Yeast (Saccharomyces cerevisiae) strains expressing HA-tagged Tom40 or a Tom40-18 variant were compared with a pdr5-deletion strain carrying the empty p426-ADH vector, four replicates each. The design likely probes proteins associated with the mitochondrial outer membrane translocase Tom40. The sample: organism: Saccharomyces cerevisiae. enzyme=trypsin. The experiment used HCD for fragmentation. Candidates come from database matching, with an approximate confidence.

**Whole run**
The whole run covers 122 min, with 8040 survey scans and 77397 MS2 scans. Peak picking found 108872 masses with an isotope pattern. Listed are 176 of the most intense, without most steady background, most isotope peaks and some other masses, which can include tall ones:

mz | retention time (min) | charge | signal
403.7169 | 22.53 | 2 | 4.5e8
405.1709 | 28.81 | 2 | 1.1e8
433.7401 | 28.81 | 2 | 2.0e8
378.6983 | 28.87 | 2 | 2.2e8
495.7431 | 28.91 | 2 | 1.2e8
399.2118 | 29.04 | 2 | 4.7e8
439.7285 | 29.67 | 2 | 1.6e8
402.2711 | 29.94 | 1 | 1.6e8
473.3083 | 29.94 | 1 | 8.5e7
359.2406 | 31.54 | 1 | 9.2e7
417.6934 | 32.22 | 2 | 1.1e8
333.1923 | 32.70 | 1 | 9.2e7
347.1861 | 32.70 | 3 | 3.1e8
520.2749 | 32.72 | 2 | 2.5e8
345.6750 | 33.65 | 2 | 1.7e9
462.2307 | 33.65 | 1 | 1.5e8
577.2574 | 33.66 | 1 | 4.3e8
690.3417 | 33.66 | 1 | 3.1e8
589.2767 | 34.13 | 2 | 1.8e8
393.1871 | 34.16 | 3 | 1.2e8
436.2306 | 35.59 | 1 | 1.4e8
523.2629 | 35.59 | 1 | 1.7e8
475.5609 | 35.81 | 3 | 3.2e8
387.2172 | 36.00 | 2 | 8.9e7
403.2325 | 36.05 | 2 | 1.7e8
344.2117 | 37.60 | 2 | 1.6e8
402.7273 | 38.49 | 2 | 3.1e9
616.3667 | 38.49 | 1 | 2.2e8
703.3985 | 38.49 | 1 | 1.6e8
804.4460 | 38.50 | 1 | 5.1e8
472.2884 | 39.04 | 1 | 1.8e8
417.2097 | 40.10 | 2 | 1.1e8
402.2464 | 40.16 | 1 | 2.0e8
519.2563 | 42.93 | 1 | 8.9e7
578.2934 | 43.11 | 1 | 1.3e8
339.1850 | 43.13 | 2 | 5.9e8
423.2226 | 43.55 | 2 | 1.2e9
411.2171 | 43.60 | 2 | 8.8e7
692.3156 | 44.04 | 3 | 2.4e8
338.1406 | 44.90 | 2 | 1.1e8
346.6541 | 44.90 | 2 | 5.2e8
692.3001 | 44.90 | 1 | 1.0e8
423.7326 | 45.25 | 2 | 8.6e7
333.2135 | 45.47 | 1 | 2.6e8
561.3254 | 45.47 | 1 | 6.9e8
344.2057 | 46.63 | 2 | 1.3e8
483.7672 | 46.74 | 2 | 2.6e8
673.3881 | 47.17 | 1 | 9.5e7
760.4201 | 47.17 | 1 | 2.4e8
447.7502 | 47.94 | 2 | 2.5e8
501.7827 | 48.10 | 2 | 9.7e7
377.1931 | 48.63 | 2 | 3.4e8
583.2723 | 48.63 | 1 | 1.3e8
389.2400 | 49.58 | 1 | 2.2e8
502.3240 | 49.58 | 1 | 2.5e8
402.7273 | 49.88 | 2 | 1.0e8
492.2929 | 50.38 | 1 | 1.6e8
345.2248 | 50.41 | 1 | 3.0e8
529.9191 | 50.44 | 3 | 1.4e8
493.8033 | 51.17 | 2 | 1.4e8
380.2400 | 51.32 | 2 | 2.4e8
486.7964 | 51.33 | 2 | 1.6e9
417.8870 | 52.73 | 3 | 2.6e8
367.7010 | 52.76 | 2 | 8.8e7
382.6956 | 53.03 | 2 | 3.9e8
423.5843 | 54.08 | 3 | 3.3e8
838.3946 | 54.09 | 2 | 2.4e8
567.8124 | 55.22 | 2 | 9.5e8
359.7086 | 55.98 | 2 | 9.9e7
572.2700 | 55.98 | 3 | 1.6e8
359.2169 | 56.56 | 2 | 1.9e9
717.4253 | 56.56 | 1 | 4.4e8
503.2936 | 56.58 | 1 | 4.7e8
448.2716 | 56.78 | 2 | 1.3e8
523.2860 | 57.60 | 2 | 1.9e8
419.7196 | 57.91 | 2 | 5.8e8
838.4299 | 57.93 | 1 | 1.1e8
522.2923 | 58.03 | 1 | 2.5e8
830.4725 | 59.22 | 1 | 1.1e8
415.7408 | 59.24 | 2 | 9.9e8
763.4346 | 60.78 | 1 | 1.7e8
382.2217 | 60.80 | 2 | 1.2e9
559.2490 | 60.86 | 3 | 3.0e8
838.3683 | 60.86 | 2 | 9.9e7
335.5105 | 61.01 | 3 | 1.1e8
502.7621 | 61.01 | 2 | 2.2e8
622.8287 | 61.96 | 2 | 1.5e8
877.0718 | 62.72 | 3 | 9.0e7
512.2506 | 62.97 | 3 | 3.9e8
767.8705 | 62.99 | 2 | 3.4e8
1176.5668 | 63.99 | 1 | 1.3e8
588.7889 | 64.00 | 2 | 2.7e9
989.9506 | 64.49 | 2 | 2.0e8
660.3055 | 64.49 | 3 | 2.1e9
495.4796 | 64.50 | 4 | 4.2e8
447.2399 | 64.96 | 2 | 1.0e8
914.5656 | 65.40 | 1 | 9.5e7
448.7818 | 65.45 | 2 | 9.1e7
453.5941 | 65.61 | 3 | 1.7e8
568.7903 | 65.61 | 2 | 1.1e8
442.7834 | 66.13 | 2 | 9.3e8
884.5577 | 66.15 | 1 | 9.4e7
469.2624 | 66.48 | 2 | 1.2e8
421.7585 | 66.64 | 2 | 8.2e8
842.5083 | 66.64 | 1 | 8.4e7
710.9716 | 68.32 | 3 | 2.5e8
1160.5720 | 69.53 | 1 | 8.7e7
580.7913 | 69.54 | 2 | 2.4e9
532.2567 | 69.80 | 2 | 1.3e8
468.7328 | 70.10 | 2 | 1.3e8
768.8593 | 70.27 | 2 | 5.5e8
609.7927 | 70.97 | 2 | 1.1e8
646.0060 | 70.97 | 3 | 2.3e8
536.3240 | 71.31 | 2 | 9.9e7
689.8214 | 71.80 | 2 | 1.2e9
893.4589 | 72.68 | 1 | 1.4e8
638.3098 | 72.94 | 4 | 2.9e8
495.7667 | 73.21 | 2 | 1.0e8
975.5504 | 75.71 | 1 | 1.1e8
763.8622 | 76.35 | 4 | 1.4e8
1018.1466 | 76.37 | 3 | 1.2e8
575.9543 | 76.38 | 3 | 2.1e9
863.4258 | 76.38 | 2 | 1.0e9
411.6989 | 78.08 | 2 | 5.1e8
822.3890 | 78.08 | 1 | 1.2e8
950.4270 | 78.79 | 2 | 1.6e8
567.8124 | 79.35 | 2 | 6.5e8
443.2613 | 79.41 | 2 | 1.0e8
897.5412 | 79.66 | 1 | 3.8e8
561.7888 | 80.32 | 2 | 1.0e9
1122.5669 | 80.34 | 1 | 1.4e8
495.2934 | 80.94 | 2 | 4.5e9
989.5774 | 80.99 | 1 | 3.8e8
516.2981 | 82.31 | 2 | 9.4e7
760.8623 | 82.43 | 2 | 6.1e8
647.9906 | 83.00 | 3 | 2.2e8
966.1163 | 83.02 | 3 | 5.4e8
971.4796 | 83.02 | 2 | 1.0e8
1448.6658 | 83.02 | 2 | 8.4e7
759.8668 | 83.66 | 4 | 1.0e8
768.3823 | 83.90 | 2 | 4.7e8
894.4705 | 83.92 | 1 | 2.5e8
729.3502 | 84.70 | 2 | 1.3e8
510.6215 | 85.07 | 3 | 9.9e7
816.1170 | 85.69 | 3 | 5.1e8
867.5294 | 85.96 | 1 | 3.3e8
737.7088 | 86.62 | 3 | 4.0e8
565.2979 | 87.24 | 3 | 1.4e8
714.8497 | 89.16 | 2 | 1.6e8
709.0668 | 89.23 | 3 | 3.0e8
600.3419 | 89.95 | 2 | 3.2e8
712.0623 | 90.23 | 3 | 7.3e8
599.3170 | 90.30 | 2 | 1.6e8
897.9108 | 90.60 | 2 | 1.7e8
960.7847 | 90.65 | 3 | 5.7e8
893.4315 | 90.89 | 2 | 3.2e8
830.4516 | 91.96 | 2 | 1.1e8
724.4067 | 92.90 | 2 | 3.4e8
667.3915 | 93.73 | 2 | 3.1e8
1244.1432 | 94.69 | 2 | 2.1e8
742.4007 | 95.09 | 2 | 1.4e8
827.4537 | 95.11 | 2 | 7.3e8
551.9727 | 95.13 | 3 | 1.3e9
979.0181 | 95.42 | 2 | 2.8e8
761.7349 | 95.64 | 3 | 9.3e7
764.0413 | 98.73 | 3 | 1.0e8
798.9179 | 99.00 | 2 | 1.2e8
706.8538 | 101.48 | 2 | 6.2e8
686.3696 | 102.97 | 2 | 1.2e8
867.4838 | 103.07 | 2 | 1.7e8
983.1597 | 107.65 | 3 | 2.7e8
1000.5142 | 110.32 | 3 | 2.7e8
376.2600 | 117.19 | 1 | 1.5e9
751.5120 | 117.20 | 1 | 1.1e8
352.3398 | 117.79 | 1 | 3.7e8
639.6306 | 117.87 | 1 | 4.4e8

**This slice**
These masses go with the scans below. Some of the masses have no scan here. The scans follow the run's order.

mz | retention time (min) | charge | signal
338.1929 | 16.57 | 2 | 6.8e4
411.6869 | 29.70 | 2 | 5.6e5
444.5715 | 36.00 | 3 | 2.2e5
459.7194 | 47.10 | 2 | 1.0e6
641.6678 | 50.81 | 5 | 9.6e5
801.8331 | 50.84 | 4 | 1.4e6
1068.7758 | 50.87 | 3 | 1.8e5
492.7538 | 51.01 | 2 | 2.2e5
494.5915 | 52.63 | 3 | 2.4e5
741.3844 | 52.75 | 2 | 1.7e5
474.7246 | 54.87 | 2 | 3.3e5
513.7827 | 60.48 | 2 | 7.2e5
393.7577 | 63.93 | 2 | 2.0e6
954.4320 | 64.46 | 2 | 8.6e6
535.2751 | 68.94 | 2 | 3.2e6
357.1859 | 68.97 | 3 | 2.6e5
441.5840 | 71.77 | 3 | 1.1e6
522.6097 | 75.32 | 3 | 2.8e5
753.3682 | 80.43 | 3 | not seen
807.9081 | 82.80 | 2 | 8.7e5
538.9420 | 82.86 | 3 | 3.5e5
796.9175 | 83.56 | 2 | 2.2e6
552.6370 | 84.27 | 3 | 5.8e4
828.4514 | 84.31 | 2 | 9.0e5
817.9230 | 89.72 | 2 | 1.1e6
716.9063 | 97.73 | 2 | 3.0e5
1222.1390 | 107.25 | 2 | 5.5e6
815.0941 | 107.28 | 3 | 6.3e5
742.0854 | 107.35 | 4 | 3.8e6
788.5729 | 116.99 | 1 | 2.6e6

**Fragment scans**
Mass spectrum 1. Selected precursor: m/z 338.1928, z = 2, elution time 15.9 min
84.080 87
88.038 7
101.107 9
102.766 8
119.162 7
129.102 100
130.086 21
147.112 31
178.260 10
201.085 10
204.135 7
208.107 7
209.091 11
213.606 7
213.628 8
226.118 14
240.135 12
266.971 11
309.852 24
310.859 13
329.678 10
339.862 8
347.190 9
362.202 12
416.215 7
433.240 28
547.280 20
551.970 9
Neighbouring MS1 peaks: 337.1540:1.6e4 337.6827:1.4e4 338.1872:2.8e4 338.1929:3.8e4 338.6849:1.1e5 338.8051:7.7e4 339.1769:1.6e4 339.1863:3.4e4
Likeliest peptide: KGQSAGK
Confidence: almost certain
Annotated peaks: 84.080 immonium K-17; 101.107 a1; 129.102 y1-18; 130.086 y1-17; 147.112 y1; 204.135 y2; 329.678 precursor-17^2; 362.202 y4; 547.280 y6

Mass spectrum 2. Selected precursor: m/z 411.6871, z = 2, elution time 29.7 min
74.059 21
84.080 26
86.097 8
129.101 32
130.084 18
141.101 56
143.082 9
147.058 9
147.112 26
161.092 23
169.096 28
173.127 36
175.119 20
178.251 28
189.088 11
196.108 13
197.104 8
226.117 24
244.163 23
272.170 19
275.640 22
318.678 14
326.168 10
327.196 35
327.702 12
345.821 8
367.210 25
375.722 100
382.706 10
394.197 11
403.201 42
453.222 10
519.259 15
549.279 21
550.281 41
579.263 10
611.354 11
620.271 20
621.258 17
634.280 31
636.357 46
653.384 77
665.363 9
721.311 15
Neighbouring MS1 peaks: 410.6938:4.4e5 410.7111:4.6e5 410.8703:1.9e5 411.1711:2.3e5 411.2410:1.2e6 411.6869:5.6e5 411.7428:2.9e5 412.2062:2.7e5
Likeliest peptide: TSDTC[+71.0371]PK
Confidence: highly likely
Annotated peaks: 74.059 a1; 84.080 immonium K-17; 129.101 y1-18; 130.084 y1-17; 147.112 y1; 161.092 a2; 189.088 b2; 244.163 y2; 519.259 y4; 634.280 y5; 721.311 y6

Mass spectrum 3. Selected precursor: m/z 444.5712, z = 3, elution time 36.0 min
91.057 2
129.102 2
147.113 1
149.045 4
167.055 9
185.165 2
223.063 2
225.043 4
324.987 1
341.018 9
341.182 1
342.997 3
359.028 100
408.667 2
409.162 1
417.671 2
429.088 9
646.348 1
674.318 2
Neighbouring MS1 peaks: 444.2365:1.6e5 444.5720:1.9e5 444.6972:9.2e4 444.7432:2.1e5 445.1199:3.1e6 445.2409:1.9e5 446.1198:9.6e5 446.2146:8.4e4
Likeliest peptide: KLNDEKDNNLK at M+1
Confidence: about even
Annotated peaks: 129.102 y1-18; 147.113 y1

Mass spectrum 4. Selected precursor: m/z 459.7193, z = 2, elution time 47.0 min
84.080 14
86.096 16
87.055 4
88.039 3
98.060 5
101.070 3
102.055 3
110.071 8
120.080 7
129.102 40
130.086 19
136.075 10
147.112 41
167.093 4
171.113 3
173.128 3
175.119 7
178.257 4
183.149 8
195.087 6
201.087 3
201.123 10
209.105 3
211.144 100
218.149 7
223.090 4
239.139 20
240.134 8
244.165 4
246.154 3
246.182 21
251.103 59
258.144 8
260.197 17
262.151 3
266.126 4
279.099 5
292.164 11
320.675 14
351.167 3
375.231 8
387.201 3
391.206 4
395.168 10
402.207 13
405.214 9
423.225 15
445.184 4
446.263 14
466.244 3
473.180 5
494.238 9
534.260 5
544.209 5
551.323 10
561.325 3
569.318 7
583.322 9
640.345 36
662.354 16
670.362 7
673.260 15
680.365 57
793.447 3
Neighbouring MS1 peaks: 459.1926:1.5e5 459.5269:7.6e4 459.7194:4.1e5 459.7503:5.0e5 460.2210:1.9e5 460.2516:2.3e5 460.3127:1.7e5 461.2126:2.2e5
Likeliest peptide: DYGHAEVK
Confidence: almost certain
Annotated peaks: 84.080 immonium K-17; 88.039 a1; 102.055 immonium E; 110.071 immonium H; 129.102 y1-18; 130.086 y1-17; 136.075 immonium Y; 147.112 y1; 246.182 y2; 251.103 a2; 266.126 GHA internal; 279.099 b2; 292.164 y5^2; 320.675 y6^2; 375.231 y3; 395.168 GHAE internal; 402.207 y7^2; 445.184 a4; 446.263 y4; 473.180 b4; 544.209 b5; 583.322 y5; 640.345 y6; 673.260 b6

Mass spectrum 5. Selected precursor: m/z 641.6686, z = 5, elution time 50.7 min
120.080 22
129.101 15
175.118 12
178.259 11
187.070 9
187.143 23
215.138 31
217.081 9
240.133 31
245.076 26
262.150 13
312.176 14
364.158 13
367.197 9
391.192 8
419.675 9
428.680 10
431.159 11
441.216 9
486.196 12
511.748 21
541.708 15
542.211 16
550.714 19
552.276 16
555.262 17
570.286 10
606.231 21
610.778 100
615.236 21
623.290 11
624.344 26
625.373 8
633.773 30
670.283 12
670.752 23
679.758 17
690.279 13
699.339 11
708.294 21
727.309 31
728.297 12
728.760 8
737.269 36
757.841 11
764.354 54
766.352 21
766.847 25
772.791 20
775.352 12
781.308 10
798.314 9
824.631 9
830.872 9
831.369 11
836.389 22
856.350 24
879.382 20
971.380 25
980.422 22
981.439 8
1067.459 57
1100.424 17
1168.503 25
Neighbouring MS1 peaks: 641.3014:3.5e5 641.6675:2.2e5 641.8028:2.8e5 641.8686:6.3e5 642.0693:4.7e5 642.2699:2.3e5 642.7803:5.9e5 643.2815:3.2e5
Likeliest peptide: EKPNTFEQDKEGEQADEEEDEGDNEHR
Confidence: almost certain
Annotated peaks: 120.080 immonium F; 175.118 y1; 187.070 EG internal; 217.081 DE-28 internal; 240.133 b2-18; 245.076 DE internal; 312.176 y2; 364.158 y6^2; 419.675 y7-18^2; 428.680 y7^2; 441.216 y3; 486.196 y8^2; 541.708 y9-18^2; 542.211 y9-18^2+i; 550.714 y9^2; 552.276 b5-18; 555.262 y4; 570.286 b5; 606.231 y10-18^2; 615.236 y10^2; 670.283 y5; 670.752 y11-18^2; 679.758 y11^2; 699.339 b6-18; 727.309 y6; 728.760 y12-17^2; 737.269 y12^2; 757.841 b13-18^2; 766.847 b13^2; 772.791 y13^2; 830.872 b14^2; 831.369 b14^2+i; 856.350 y7; 971.380 y8; 1100.424 y9
Another precursor seems to contribute: ITSTDPNADYGK, 2+, precursor 641.30. Ions: 215.138 b2; 367.197 y3; 764.354 y7; 879.382 y8; 980.422 y9; 1067.459 y10; 1168.503 y11

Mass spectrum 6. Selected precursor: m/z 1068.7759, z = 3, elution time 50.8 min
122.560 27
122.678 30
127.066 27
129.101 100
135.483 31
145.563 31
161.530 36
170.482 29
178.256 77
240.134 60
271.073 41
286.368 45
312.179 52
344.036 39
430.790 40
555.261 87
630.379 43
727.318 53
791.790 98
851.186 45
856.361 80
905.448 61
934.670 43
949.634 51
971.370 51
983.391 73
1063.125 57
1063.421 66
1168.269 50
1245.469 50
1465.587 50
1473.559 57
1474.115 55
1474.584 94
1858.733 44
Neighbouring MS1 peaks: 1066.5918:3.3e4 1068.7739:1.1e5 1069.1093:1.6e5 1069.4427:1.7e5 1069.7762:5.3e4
Same neutral mass as scan 5, in a different charge state and at about the same time. Shared peaks include scan 5's y2, y4, y6, y7 and y8.
Likeliest peptide: EKPNTFEQDKEGEQADEEEDEGDNEHR
Confidence: highly likely
Annotated peaks: 240.134 b2-18; 312.179 y2; 555.261 y4; 727.318 y6; 856.361 y7; 971.370 y8; 1063.125 precursor-17^3; 1465.587 y25-17^2; 1473.559 y12; 1474.115 y25^2; 1858.733 y16

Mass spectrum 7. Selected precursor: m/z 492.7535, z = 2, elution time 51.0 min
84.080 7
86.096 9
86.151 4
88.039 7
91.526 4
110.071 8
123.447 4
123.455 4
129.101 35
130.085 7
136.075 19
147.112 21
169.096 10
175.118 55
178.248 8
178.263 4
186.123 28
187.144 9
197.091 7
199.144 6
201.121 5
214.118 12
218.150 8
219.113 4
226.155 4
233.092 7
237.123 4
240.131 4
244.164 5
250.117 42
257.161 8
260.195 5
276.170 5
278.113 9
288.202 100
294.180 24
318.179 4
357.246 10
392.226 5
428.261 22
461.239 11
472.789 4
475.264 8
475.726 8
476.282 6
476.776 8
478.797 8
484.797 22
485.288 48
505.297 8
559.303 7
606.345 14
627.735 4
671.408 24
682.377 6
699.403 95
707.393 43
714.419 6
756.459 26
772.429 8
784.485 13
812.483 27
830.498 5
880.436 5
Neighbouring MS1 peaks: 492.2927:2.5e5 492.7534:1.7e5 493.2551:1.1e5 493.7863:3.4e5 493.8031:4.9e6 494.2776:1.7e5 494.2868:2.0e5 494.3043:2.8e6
Likeliest peptide: NYTTTGSIK
Confidence: more likely than not
Annotated peaks: 84.080 immonium K-17; 86.096 immonium L/I; 129.101 y1-18; 130.085 y1-17; 136.075 immonium Y; 147.112 y1; 250.117 a2; 260.195 y2; 278.113 b2; 505.297 y5; 606.345 y6; 707.393 y7

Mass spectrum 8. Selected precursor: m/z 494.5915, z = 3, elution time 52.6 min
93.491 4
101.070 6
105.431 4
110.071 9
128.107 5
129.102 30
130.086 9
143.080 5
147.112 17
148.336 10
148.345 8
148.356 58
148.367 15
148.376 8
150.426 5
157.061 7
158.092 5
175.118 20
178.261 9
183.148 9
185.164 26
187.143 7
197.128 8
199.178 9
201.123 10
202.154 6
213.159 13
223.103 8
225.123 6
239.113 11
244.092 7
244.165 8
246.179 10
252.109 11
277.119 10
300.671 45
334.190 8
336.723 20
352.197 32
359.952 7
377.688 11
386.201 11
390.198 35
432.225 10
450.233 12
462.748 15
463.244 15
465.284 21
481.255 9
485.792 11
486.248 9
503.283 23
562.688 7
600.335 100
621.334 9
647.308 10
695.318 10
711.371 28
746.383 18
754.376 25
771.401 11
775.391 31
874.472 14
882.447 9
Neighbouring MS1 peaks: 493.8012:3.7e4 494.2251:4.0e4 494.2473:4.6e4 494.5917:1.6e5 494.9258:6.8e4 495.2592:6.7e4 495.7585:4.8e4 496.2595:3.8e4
Likeliest peptide: ITHISSDQPINEK
Confidence: almost certain
Annotated peaks: 101.070 immonium Q; 110.071 immonium H; 129.102 y1-18; 130.086 y1-17; 147.112 y1; 187.143 a2; 197.128 b2-18; 201.123 IS internal; 239.113 TH internal; 244.092 DQ internal; 300.671 y5^2; 334.190 b3-18; 352.197 b3; 377.688 b7^2; 390.198 y3; 465.284 b4; 486.248 y4-17; 503.283 y4; 600.335 y5; 621.334 b6-18; 711.371 y6-17; 754.376 b7; 882.447 b8

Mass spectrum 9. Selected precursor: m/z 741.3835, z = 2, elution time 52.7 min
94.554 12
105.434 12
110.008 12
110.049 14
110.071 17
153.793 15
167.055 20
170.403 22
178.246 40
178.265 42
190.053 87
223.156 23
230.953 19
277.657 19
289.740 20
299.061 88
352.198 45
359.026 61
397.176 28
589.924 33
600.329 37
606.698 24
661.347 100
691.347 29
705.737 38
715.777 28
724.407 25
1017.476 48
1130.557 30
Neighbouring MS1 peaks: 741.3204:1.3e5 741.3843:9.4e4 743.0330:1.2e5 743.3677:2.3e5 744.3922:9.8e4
Likeliest peptide: ITHISSDQPINEK
Confidence: highly likely
Annotated peaks: 110.071 immonium H; 352.198 b3; 600.329 y5; 1017.476 y9; 1130.557 y10

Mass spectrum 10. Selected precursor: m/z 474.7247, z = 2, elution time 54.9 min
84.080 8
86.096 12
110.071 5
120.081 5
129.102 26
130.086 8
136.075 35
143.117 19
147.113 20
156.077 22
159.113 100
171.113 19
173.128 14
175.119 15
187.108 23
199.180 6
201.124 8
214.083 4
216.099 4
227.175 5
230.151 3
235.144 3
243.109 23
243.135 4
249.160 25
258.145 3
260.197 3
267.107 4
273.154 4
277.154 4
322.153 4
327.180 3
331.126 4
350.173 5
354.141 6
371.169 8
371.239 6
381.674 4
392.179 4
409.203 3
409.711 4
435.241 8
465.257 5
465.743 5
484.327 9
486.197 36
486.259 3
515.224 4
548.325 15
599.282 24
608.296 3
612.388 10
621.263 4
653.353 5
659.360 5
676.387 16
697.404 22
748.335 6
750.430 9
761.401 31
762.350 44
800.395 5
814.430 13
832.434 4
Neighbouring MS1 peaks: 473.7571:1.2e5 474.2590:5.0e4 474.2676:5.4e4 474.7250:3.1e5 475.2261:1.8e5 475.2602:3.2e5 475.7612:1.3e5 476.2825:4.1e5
Likeliest peptide: SVYIDQSH
Confidence: almost certain
Annotated peaks: 86.096 immonium L/I; 110.071 immonium H; 136.075 immonium Y; 156.077 y1; 159.113 a2; 187.108 b2; 216.099 QS internal; 243.109 y2; 249.160 YI-28 internal; 277.154 YI internal; 331.126 DQS internal; 350.173 b3; 354.141 y3-17; 371.169 y3; 381.674 y6^2; 486.197 y4; 599.282 y5; 762.350 y6

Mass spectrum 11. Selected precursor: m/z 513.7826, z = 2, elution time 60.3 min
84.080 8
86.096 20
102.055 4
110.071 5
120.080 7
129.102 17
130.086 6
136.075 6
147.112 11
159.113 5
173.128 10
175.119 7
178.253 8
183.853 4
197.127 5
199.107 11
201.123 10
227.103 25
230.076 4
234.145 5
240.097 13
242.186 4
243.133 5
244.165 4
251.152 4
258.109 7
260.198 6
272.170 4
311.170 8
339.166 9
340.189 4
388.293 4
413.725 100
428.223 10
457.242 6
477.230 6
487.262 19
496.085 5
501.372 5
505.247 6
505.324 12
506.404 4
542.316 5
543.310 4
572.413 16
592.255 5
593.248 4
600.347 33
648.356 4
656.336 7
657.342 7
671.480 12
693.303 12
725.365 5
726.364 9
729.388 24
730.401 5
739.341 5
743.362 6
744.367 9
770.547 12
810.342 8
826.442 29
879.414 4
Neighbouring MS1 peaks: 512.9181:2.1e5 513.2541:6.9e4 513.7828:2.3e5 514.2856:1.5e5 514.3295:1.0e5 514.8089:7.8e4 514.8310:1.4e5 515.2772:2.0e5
Likeliest peptide: LSPEITNPR
Confidence: almost certain
Annotated peaks: 86.096 immonium L/I; 102.055 immonium E; 173.128 a2; 175.119 y1; 199.107 PE-28 internal; 201.123 b2; 227.103 PE internal; 243.133 EI internal; 272.170 y2; 340.189 PEI internal; 413.725 y7^2; 457.242 y8^2; 487.262 y4; 600.347 y5; 729.388 y6; 826.442 y7
Another precursor seems to contribute: RDGVLDSVTDQDSK, 3+, precursor 512.25. Ions: 147.112 y1; 234.145 y2; 428.223 b4; 477.230 y4; 592.255 y5; 656.336 b6; 693.303 y6

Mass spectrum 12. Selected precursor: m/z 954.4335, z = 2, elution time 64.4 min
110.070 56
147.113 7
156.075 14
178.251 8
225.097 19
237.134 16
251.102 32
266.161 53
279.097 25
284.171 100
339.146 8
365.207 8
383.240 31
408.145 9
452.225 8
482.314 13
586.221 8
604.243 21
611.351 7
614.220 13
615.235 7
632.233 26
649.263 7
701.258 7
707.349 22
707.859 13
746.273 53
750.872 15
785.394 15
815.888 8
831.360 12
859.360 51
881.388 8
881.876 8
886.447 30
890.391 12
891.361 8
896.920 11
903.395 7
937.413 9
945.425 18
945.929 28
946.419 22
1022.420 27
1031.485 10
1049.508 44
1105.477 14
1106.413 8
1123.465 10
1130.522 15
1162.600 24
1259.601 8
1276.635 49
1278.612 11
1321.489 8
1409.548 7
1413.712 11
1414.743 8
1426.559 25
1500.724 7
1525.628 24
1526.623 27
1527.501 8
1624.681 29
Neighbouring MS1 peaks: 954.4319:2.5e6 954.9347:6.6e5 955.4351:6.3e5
Likeliest peptide: DYESHNLYTC[+71.0371]EVVHK
Confidence: highly likely
Annotated peaks: 110.070 immonium H; 147.113 y1; 225.097 SH internal; 237.134 VH internal; 251.102 a2; 266.161 y2-18; 279.097 b2; 284.171 y2; 383.240 y3; 408.145 b3; 452.225 SHNL internal; 482.314 y4; 611.351 y5; 614.220 b5-18; 632.233 b5; 649.263 b10^2; 707.349 y11^2; 746.273 b6; 750.872 y12^2; 785.394 y6; 831.360 a7; 859.360 b7; 881.388 b14^2; 886.447 y7; 896.920 y14^2; 945.425 precursor-18^2; 945.929 precursor-17^2; 1022.420 b8; 1031.485 y8-18; 1049.508 y8; 1123.465 b9; 1162.600 y9; 1259.601 y10-17; 1276.635 y10; 1409.548 b11-17; 1413.712 y11; 1426.559 b11; 1500.724 y12; 1525.628 b12; 1526.623 b12+i; 1624.681 b13

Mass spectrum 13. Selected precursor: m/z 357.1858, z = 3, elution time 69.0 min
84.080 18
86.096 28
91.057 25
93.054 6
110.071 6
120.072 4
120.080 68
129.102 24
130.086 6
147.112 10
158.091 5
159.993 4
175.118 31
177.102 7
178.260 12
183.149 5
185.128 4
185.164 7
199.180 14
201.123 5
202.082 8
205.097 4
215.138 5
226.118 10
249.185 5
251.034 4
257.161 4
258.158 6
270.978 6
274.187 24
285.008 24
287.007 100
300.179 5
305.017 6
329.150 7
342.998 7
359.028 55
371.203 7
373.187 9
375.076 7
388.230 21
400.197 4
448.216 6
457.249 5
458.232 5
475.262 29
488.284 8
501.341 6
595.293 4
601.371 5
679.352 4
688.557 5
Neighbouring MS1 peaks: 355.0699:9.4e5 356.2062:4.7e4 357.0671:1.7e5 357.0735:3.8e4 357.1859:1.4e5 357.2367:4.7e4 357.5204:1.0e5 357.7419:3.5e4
Likeliest peptide: DKFGFSNVR
Confidence: almost certain
Annotated peaks: 84.080 immonium K-17; 120.080 immonium F; 158.091 y1-17; 175.118 y1; 226.118 b2-18; 257.161 y2-17; 274.187 y2; 371.203 y3-17; 373.187 b3-18; 388.230 y3; 448.216 b4; 457.249 y4-18; 458.232 y4-17; 475.262 y4; 595.293 b5; 679.352 y6

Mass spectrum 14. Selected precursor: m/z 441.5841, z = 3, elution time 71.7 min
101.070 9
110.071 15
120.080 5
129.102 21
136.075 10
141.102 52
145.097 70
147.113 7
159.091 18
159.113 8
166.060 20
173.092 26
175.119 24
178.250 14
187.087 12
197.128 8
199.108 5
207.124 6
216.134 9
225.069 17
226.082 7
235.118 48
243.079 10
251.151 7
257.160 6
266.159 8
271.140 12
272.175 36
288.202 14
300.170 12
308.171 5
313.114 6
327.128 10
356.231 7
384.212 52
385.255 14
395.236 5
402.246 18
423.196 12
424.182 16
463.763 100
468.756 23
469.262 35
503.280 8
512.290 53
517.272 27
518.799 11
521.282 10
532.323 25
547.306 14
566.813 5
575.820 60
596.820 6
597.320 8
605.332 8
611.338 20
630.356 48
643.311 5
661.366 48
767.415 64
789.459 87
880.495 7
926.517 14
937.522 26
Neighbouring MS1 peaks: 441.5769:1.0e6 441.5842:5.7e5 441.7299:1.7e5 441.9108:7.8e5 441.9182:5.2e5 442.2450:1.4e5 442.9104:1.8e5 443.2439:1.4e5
Likeliest peptide: IWPHKEFPLR
Confidence: almost certain
Annotated peaks: 110.071 immonium H; 120.080 immonium F; 159.091 immonium W; 175.119 y1; 272.175 a2; 288.202 y2; 300.170 b2; 385.255 y3; 395.236 y6^2; 463.763 y7^2; 503.280 y8-18^2; 512.290 y8^2; 532.323 y4; 596.820 y9-17^2; 597.320 y9-17^2+i; 605.332 y9^2; 661.366 y5; 789.459 y6; 926.517 y7

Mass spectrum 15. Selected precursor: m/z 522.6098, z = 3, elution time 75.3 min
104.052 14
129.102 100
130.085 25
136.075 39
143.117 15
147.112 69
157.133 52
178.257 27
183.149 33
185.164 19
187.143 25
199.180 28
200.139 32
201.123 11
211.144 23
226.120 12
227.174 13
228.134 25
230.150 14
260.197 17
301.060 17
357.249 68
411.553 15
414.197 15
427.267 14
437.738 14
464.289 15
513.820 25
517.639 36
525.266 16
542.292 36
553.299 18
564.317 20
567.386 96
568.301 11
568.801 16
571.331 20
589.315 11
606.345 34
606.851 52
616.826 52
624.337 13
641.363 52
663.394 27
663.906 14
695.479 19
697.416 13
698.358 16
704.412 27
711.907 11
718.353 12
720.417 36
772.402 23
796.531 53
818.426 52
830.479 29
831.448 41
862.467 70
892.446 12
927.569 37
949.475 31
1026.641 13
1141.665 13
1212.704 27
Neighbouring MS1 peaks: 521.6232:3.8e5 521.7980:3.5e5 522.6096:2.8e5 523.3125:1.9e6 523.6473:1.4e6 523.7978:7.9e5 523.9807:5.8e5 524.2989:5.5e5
Likeliest peptide: KTGTKFGFM(+15.99)GLFSK at M+1
Confidence: about even
Annotated peaks: 104.052 immonium M; 130.085 y1-17; 147.112 y1; 230.150 b2; 525.266 y9^2; 589.315 y10^2; 663.394 b6; 698.358 y6; 720.417 b7

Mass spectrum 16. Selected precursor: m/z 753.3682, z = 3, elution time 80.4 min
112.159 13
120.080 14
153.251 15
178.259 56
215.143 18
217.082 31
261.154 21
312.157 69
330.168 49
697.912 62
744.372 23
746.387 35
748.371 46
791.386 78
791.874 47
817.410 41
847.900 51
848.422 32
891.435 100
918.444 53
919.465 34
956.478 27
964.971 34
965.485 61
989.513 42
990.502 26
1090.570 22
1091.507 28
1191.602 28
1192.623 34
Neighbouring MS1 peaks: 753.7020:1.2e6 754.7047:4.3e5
Likeliest peptide: DTLFSLSSDTTTATATNNNKR
Confidence: highly likely
Annotated peaks: 120.080 immonium F; 217.082 b2; 312.157 b3-18; 330.168 b3; 746.387 y6; 791.386 y15^2; 891.435 y17^2; 964.971 y18^2; 989.513 y9; 1090.570 y10; 1191.602 y11

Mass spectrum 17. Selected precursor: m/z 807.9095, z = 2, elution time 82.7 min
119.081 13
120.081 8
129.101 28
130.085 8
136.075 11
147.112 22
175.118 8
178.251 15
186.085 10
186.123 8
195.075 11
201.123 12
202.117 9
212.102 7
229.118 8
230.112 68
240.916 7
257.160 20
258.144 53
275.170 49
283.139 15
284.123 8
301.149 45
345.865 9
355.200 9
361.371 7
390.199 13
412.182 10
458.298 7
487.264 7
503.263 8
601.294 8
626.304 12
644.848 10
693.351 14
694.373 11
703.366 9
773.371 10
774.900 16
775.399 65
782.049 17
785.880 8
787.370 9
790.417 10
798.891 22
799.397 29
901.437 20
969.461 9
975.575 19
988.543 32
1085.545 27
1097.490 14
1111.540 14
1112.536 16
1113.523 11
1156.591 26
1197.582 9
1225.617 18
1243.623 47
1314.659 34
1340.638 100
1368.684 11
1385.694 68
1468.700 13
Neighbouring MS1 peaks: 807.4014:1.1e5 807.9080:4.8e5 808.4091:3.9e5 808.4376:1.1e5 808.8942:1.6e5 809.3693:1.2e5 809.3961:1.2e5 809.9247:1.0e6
Likeliest peptide: TQAASAAIQFTIDQK plus a sodium ion in place of a proton (+21.982 Da), site not determined
Confidence: highly likely
Annotated peaks: 120.081 immonium F; 129.101 y1-18; 130.085 y1-17; 147.112 y1; 202.117 a2; 212.102 b2-18; 230.112 b2; 257.160 y2-18; 258.144 y2-17; 275.170 y2; 283.139 b3-18; 284.123 b3-17; 301.149 b3; 412.182 y3; 601.294 b7; 626.304 y5; 693.351 y13^2; 773.371 y6; 799.397 precursor-17^2; 901.437 y7; 1085.545 y9; 1156.591 y10; 1225.617 y11-18; 1243.623 y11; 1314.659 y12; 1340.638 b13; 1385.694 y13; 1468.700 b14

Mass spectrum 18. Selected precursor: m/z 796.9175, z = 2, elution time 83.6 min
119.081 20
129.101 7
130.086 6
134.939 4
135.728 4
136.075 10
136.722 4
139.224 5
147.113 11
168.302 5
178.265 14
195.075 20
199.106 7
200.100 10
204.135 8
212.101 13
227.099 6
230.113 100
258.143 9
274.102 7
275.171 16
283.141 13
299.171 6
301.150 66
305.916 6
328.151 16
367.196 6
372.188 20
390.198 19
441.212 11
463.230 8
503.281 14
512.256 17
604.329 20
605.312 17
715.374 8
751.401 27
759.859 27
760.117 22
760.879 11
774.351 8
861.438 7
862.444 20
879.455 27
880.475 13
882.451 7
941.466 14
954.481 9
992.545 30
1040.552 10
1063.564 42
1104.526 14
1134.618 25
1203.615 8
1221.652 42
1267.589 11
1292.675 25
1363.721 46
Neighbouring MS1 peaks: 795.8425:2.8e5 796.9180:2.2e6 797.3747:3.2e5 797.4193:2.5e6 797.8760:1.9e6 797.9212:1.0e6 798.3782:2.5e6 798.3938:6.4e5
Relative to scan 17, the neutral mass is about 21.98 Da lighter. Recurring here: that scan's b2, b3, y1 and y2. Shifted by that mass: that scan's y3 to 390.198, y5 to 604.329, y6 to 751.401, y7 to 879.455, y9 to 1063.564.
Likeliest peptide: TQAASAAIQFTIDQK
Confidence: almost certain
Annotated peaks: 129.101 y1-18; 130.086 y1-17; 147.113 y1; 212.101 b2-18; 230.113 b2; 258.143 y2-17; 275.171 y2; 283.141 b3-18; 301.150 b3; 372.188 b4; 390.198 y3; 441.212 b5-18; 503.281 y4; 604.329 y5; 751.401 y6; 861.438 y7-18; 879.455 y7; 992.545 y8; 1063.564 y9; 1134.618 y10; 1221.652 y11; 1292.675 y12; 1363.721 y13

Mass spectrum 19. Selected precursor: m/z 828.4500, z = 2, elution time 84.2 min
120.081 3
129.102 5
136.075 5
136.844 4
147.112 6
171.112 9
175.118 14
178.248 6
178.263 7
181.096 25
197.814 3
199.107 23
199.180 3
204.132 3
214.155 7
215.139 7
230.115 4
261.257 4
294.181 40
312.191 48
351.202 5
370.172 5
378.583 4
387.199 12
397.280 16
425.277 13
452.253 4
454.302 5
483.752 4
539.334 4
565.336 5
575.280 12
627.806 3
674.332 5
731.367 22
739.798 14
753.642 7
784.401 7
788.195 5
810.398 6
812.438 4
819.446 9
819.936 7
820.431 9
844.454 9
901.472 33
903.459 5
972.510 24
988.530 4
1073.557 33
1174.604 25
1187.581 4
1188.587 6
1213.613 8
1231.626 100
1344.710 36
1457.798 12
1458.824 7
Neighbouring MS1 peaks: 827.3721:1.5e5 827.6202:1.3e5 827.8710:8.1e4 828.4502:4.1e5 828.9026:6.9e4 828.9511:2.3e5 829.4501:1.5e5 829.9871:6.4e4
Likeliest peptide: PTLIGTTAGLGVSTPDR
Confidence: almost certain
Annotated peaks: 171.112 a2; 175.118 y1; 181.096 b2-18; 199.107 b2; 215.139 TL internal; 230.115 TAG internal; 294.181 b3-18; 312.191 b3; 370.172 y3-17; 387.199 y3; 397.280 a4; 425.277 b4; 565.336 b6-18; 575.280 y5; 731.367 y7; 819.446 precursor-18^2; 819.936 precursor-17^2; 820.431 precursor-17^2+i; 844.454 y8; 901.472 y9; 972.510 y10; 1073.557 y11; 1174.604 y12; 1213.613 y13-18; 1231.626 y13; 1344.710 y14; 1457.798 y15

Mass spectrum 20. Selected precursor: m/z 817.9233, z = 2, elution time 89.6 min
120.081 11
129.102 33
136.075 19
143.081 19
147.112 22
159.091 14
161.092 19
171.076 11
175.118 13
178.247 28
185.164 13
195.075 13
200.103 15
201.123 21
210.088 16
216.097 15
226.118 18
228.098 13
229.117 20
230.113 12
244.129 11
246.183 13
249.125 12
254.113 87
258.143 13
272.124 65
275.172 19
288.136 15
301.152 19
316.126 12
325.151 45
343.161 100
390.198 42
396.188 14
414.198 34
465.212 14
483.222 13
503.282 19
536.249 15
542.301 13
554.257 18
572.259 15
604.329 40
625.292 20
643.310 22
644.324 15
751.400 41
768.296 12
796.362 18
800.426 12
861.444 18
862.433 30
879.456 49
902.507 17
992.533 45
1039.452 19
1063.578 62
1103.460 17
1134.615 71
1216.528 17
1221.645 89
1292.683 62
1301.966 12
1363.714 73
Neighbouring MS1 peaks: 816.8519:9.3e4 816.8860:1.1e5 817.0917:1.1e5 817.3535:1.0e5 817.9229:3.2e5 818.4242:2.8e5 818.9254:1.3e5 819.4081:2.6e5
Compared with scan 18, this peptide measures about 42.01 Da heavier. The peaks in common include scan 18's y6, y7, y8, y9, y10, y11, y12 and y13. Moved by the same mass: scan 18's b2 to 272.124, b3 to 343.161, b4 to 414.198.
Likeliest peptide: (+42.01)-TQAASAAIQFTIDQK
Confidence: about even
Annotated peaks: 120.081 immonium F; 129.102 y1-18; 143.081 AA internal; 147.112 y1; 200.103 QA internal; 201.123 ID-28 internal; 229.117 ID internal; 230.113 AAS internal; 244.129 a2; 249.125 FT internal; 254.113 b2-18; 258.143 y2-17; 272.124 b2; 275.172 y2; 301.152 AASA internal; 325.151 b3-18; 343.161 b3; 390.198 y3; 396.188 b4-18; 414.198 b4; 483.222 b5-18; 503.282 y4; 554.257 b6-18; 604.329 y5; 625.292 b7-18; 643.310 b7; 751.400 y6; 861.444 y7-18; 862.433 y7-17; 879.456 y7; 992.533 y8; 1063.578 y9; 1134.615 y10; 1221.645 y11; 1292.683 y12; 1363.714 y13

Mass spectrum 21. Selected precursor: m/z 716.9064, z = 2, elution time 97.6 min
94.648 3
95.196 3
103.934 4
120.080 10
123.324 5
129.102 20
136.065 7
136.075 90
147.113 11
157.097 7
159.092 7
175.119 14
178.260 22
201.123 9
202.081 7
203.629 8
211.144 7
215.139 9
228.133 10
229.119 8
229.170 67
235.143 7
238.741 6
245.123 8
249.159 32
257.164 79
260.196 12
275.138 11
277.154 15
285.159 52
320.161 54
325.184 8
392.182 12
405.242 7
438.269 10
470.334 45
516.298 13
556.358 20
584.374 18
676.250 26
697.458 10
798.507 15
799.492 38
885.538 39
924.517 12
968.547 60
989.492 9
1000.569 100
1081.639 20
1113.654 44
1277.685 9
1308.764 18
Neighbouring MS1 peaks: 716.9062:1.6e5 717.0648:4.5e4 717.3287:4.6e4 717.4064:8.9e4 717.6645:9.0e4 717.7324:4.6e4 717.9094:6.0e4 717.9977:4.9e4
Likeliest peptide: GVYLDSTLNPLLK
Confidence: almost certain
Annotated peaks: 129.102 a2; 136.075 immonium Y; 147.113 y1; 157.097 b2; 201.123 LD-28 internal; 211.144 PL internal; 215.139 TL internal; 228.133 LN internal; 229.119 LD internal; 249.159 YL-28 internal; 260.196 y2; 277.154 YL internal; 320.161 b3; 325.184 LNP internal; 392.182 YLD internal; 438.269 LNPL internal; 470.334 y4; 584.374 y5; 697.458 y6; 798.507 y7; 885.538 y8; 1000.569 y9; 1113.654 y10

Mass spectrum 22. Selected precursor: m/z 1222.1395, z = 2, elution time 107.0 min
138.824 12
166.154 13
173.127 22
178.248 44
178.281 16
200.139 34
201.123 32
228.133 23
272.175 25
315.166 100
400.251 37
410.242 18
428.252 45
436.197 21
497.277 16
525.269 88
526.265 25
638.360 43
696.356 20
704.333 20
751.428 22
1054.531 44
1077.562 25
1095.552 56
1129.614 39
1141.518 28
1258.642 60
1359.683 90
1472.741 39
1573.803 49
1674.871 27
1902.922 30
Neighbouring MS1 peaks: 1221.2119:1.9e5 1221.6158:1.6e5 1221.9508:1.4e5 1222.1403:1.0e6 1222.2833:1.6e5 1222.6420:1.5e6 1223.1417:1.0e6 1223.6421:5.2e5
Likeliest peptide: SLNILNNTTLTYTNELIGSSFK
Confidence: almost certain
Annotated peaks: 173.127 a2; 200.139 LN-28 internal; 201.123 b2; 228.133 LN internal; 315.166 b3; 410.242 b4-18; 428.252 b4; 525.269 y5; 638.360 y6; 751.428 y7; 1077.562 y10-18; 1095.552 y10; 1258.642 y11; 1359.683 y12; 1472.741 y13; 1573.803 y14; 1674.871 y15; 1902.922 y17

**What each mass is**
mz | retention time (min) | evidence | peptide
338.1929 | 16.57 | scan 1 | KGQSAGK
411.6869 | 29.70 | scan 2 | TSDTC[+71.0371]PK
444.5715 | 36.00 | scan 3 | KLNDEKDNNLK at M+1 (only a guess)
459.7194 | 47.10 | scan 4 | DYGHAEVK
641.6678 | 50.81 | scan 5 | EKPNTFEQDKEGEQADEEEDEGDNEHR
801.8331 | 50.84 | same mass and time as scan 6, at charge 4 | EKPNTFEQDKEGEQADEEEDEGDNEHR
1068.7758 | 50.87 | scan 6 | EKPNTFEQDKEGEQADEEEDEGDNEHR
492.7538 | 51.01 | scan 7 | NYTTTGSIK (uncertain)
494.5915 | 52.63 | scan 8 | ITHISSDQPINEK
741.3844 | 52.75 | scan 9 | ITHISSDQPINEK
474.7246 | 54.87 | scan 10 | SVYIDQSH
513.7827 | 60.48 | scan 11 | LSPEITNPR
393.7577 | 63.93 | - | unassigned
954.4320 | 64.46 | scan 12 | DYESHNLYTC[+71.0371]EVVHK
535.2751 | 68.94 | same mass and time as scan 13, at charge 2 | DKFGFSNVR
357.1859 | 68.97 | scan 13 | DKFGFSNVR
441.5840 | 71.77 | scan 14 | IWPHKEFPLR
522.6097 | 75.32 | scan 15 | KTGTKFGFM(+15.99)GLFSK at M+1 (uncertain)
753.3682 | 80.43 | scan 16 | DTLFSLSSDTTTATATNNNKR
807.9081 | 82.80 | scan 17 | TQAASAAIQFTIDQK, carrying a sodium ion in place of a proton (+21.982 Da) at an undetermined site
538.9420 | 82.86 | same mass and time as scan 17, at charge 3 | TQAASAAIQFTIDQK with a sodium ion in place of a proton (+21.982 Da); the site is not settled
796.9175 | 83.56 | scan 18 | TQAASAAIQFTIDQK
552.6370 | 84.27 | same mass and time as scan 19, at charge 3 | PTLIGTTAGLGVSTPDR
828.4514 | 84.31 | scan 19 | PTLIGTTAGLGVSTPDR
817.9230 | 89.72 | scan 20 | (+42.01)-TQAASAAIQFTIDQK (uncertain)
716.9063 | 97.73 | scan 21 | GVYLDSTLNPLLK
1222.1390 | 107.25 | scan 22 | SLNILNNTTLTYTNELIGSSFK
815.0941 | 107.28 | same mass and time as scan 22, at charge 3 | SLNILNNTTLTYTNELIGSSFK
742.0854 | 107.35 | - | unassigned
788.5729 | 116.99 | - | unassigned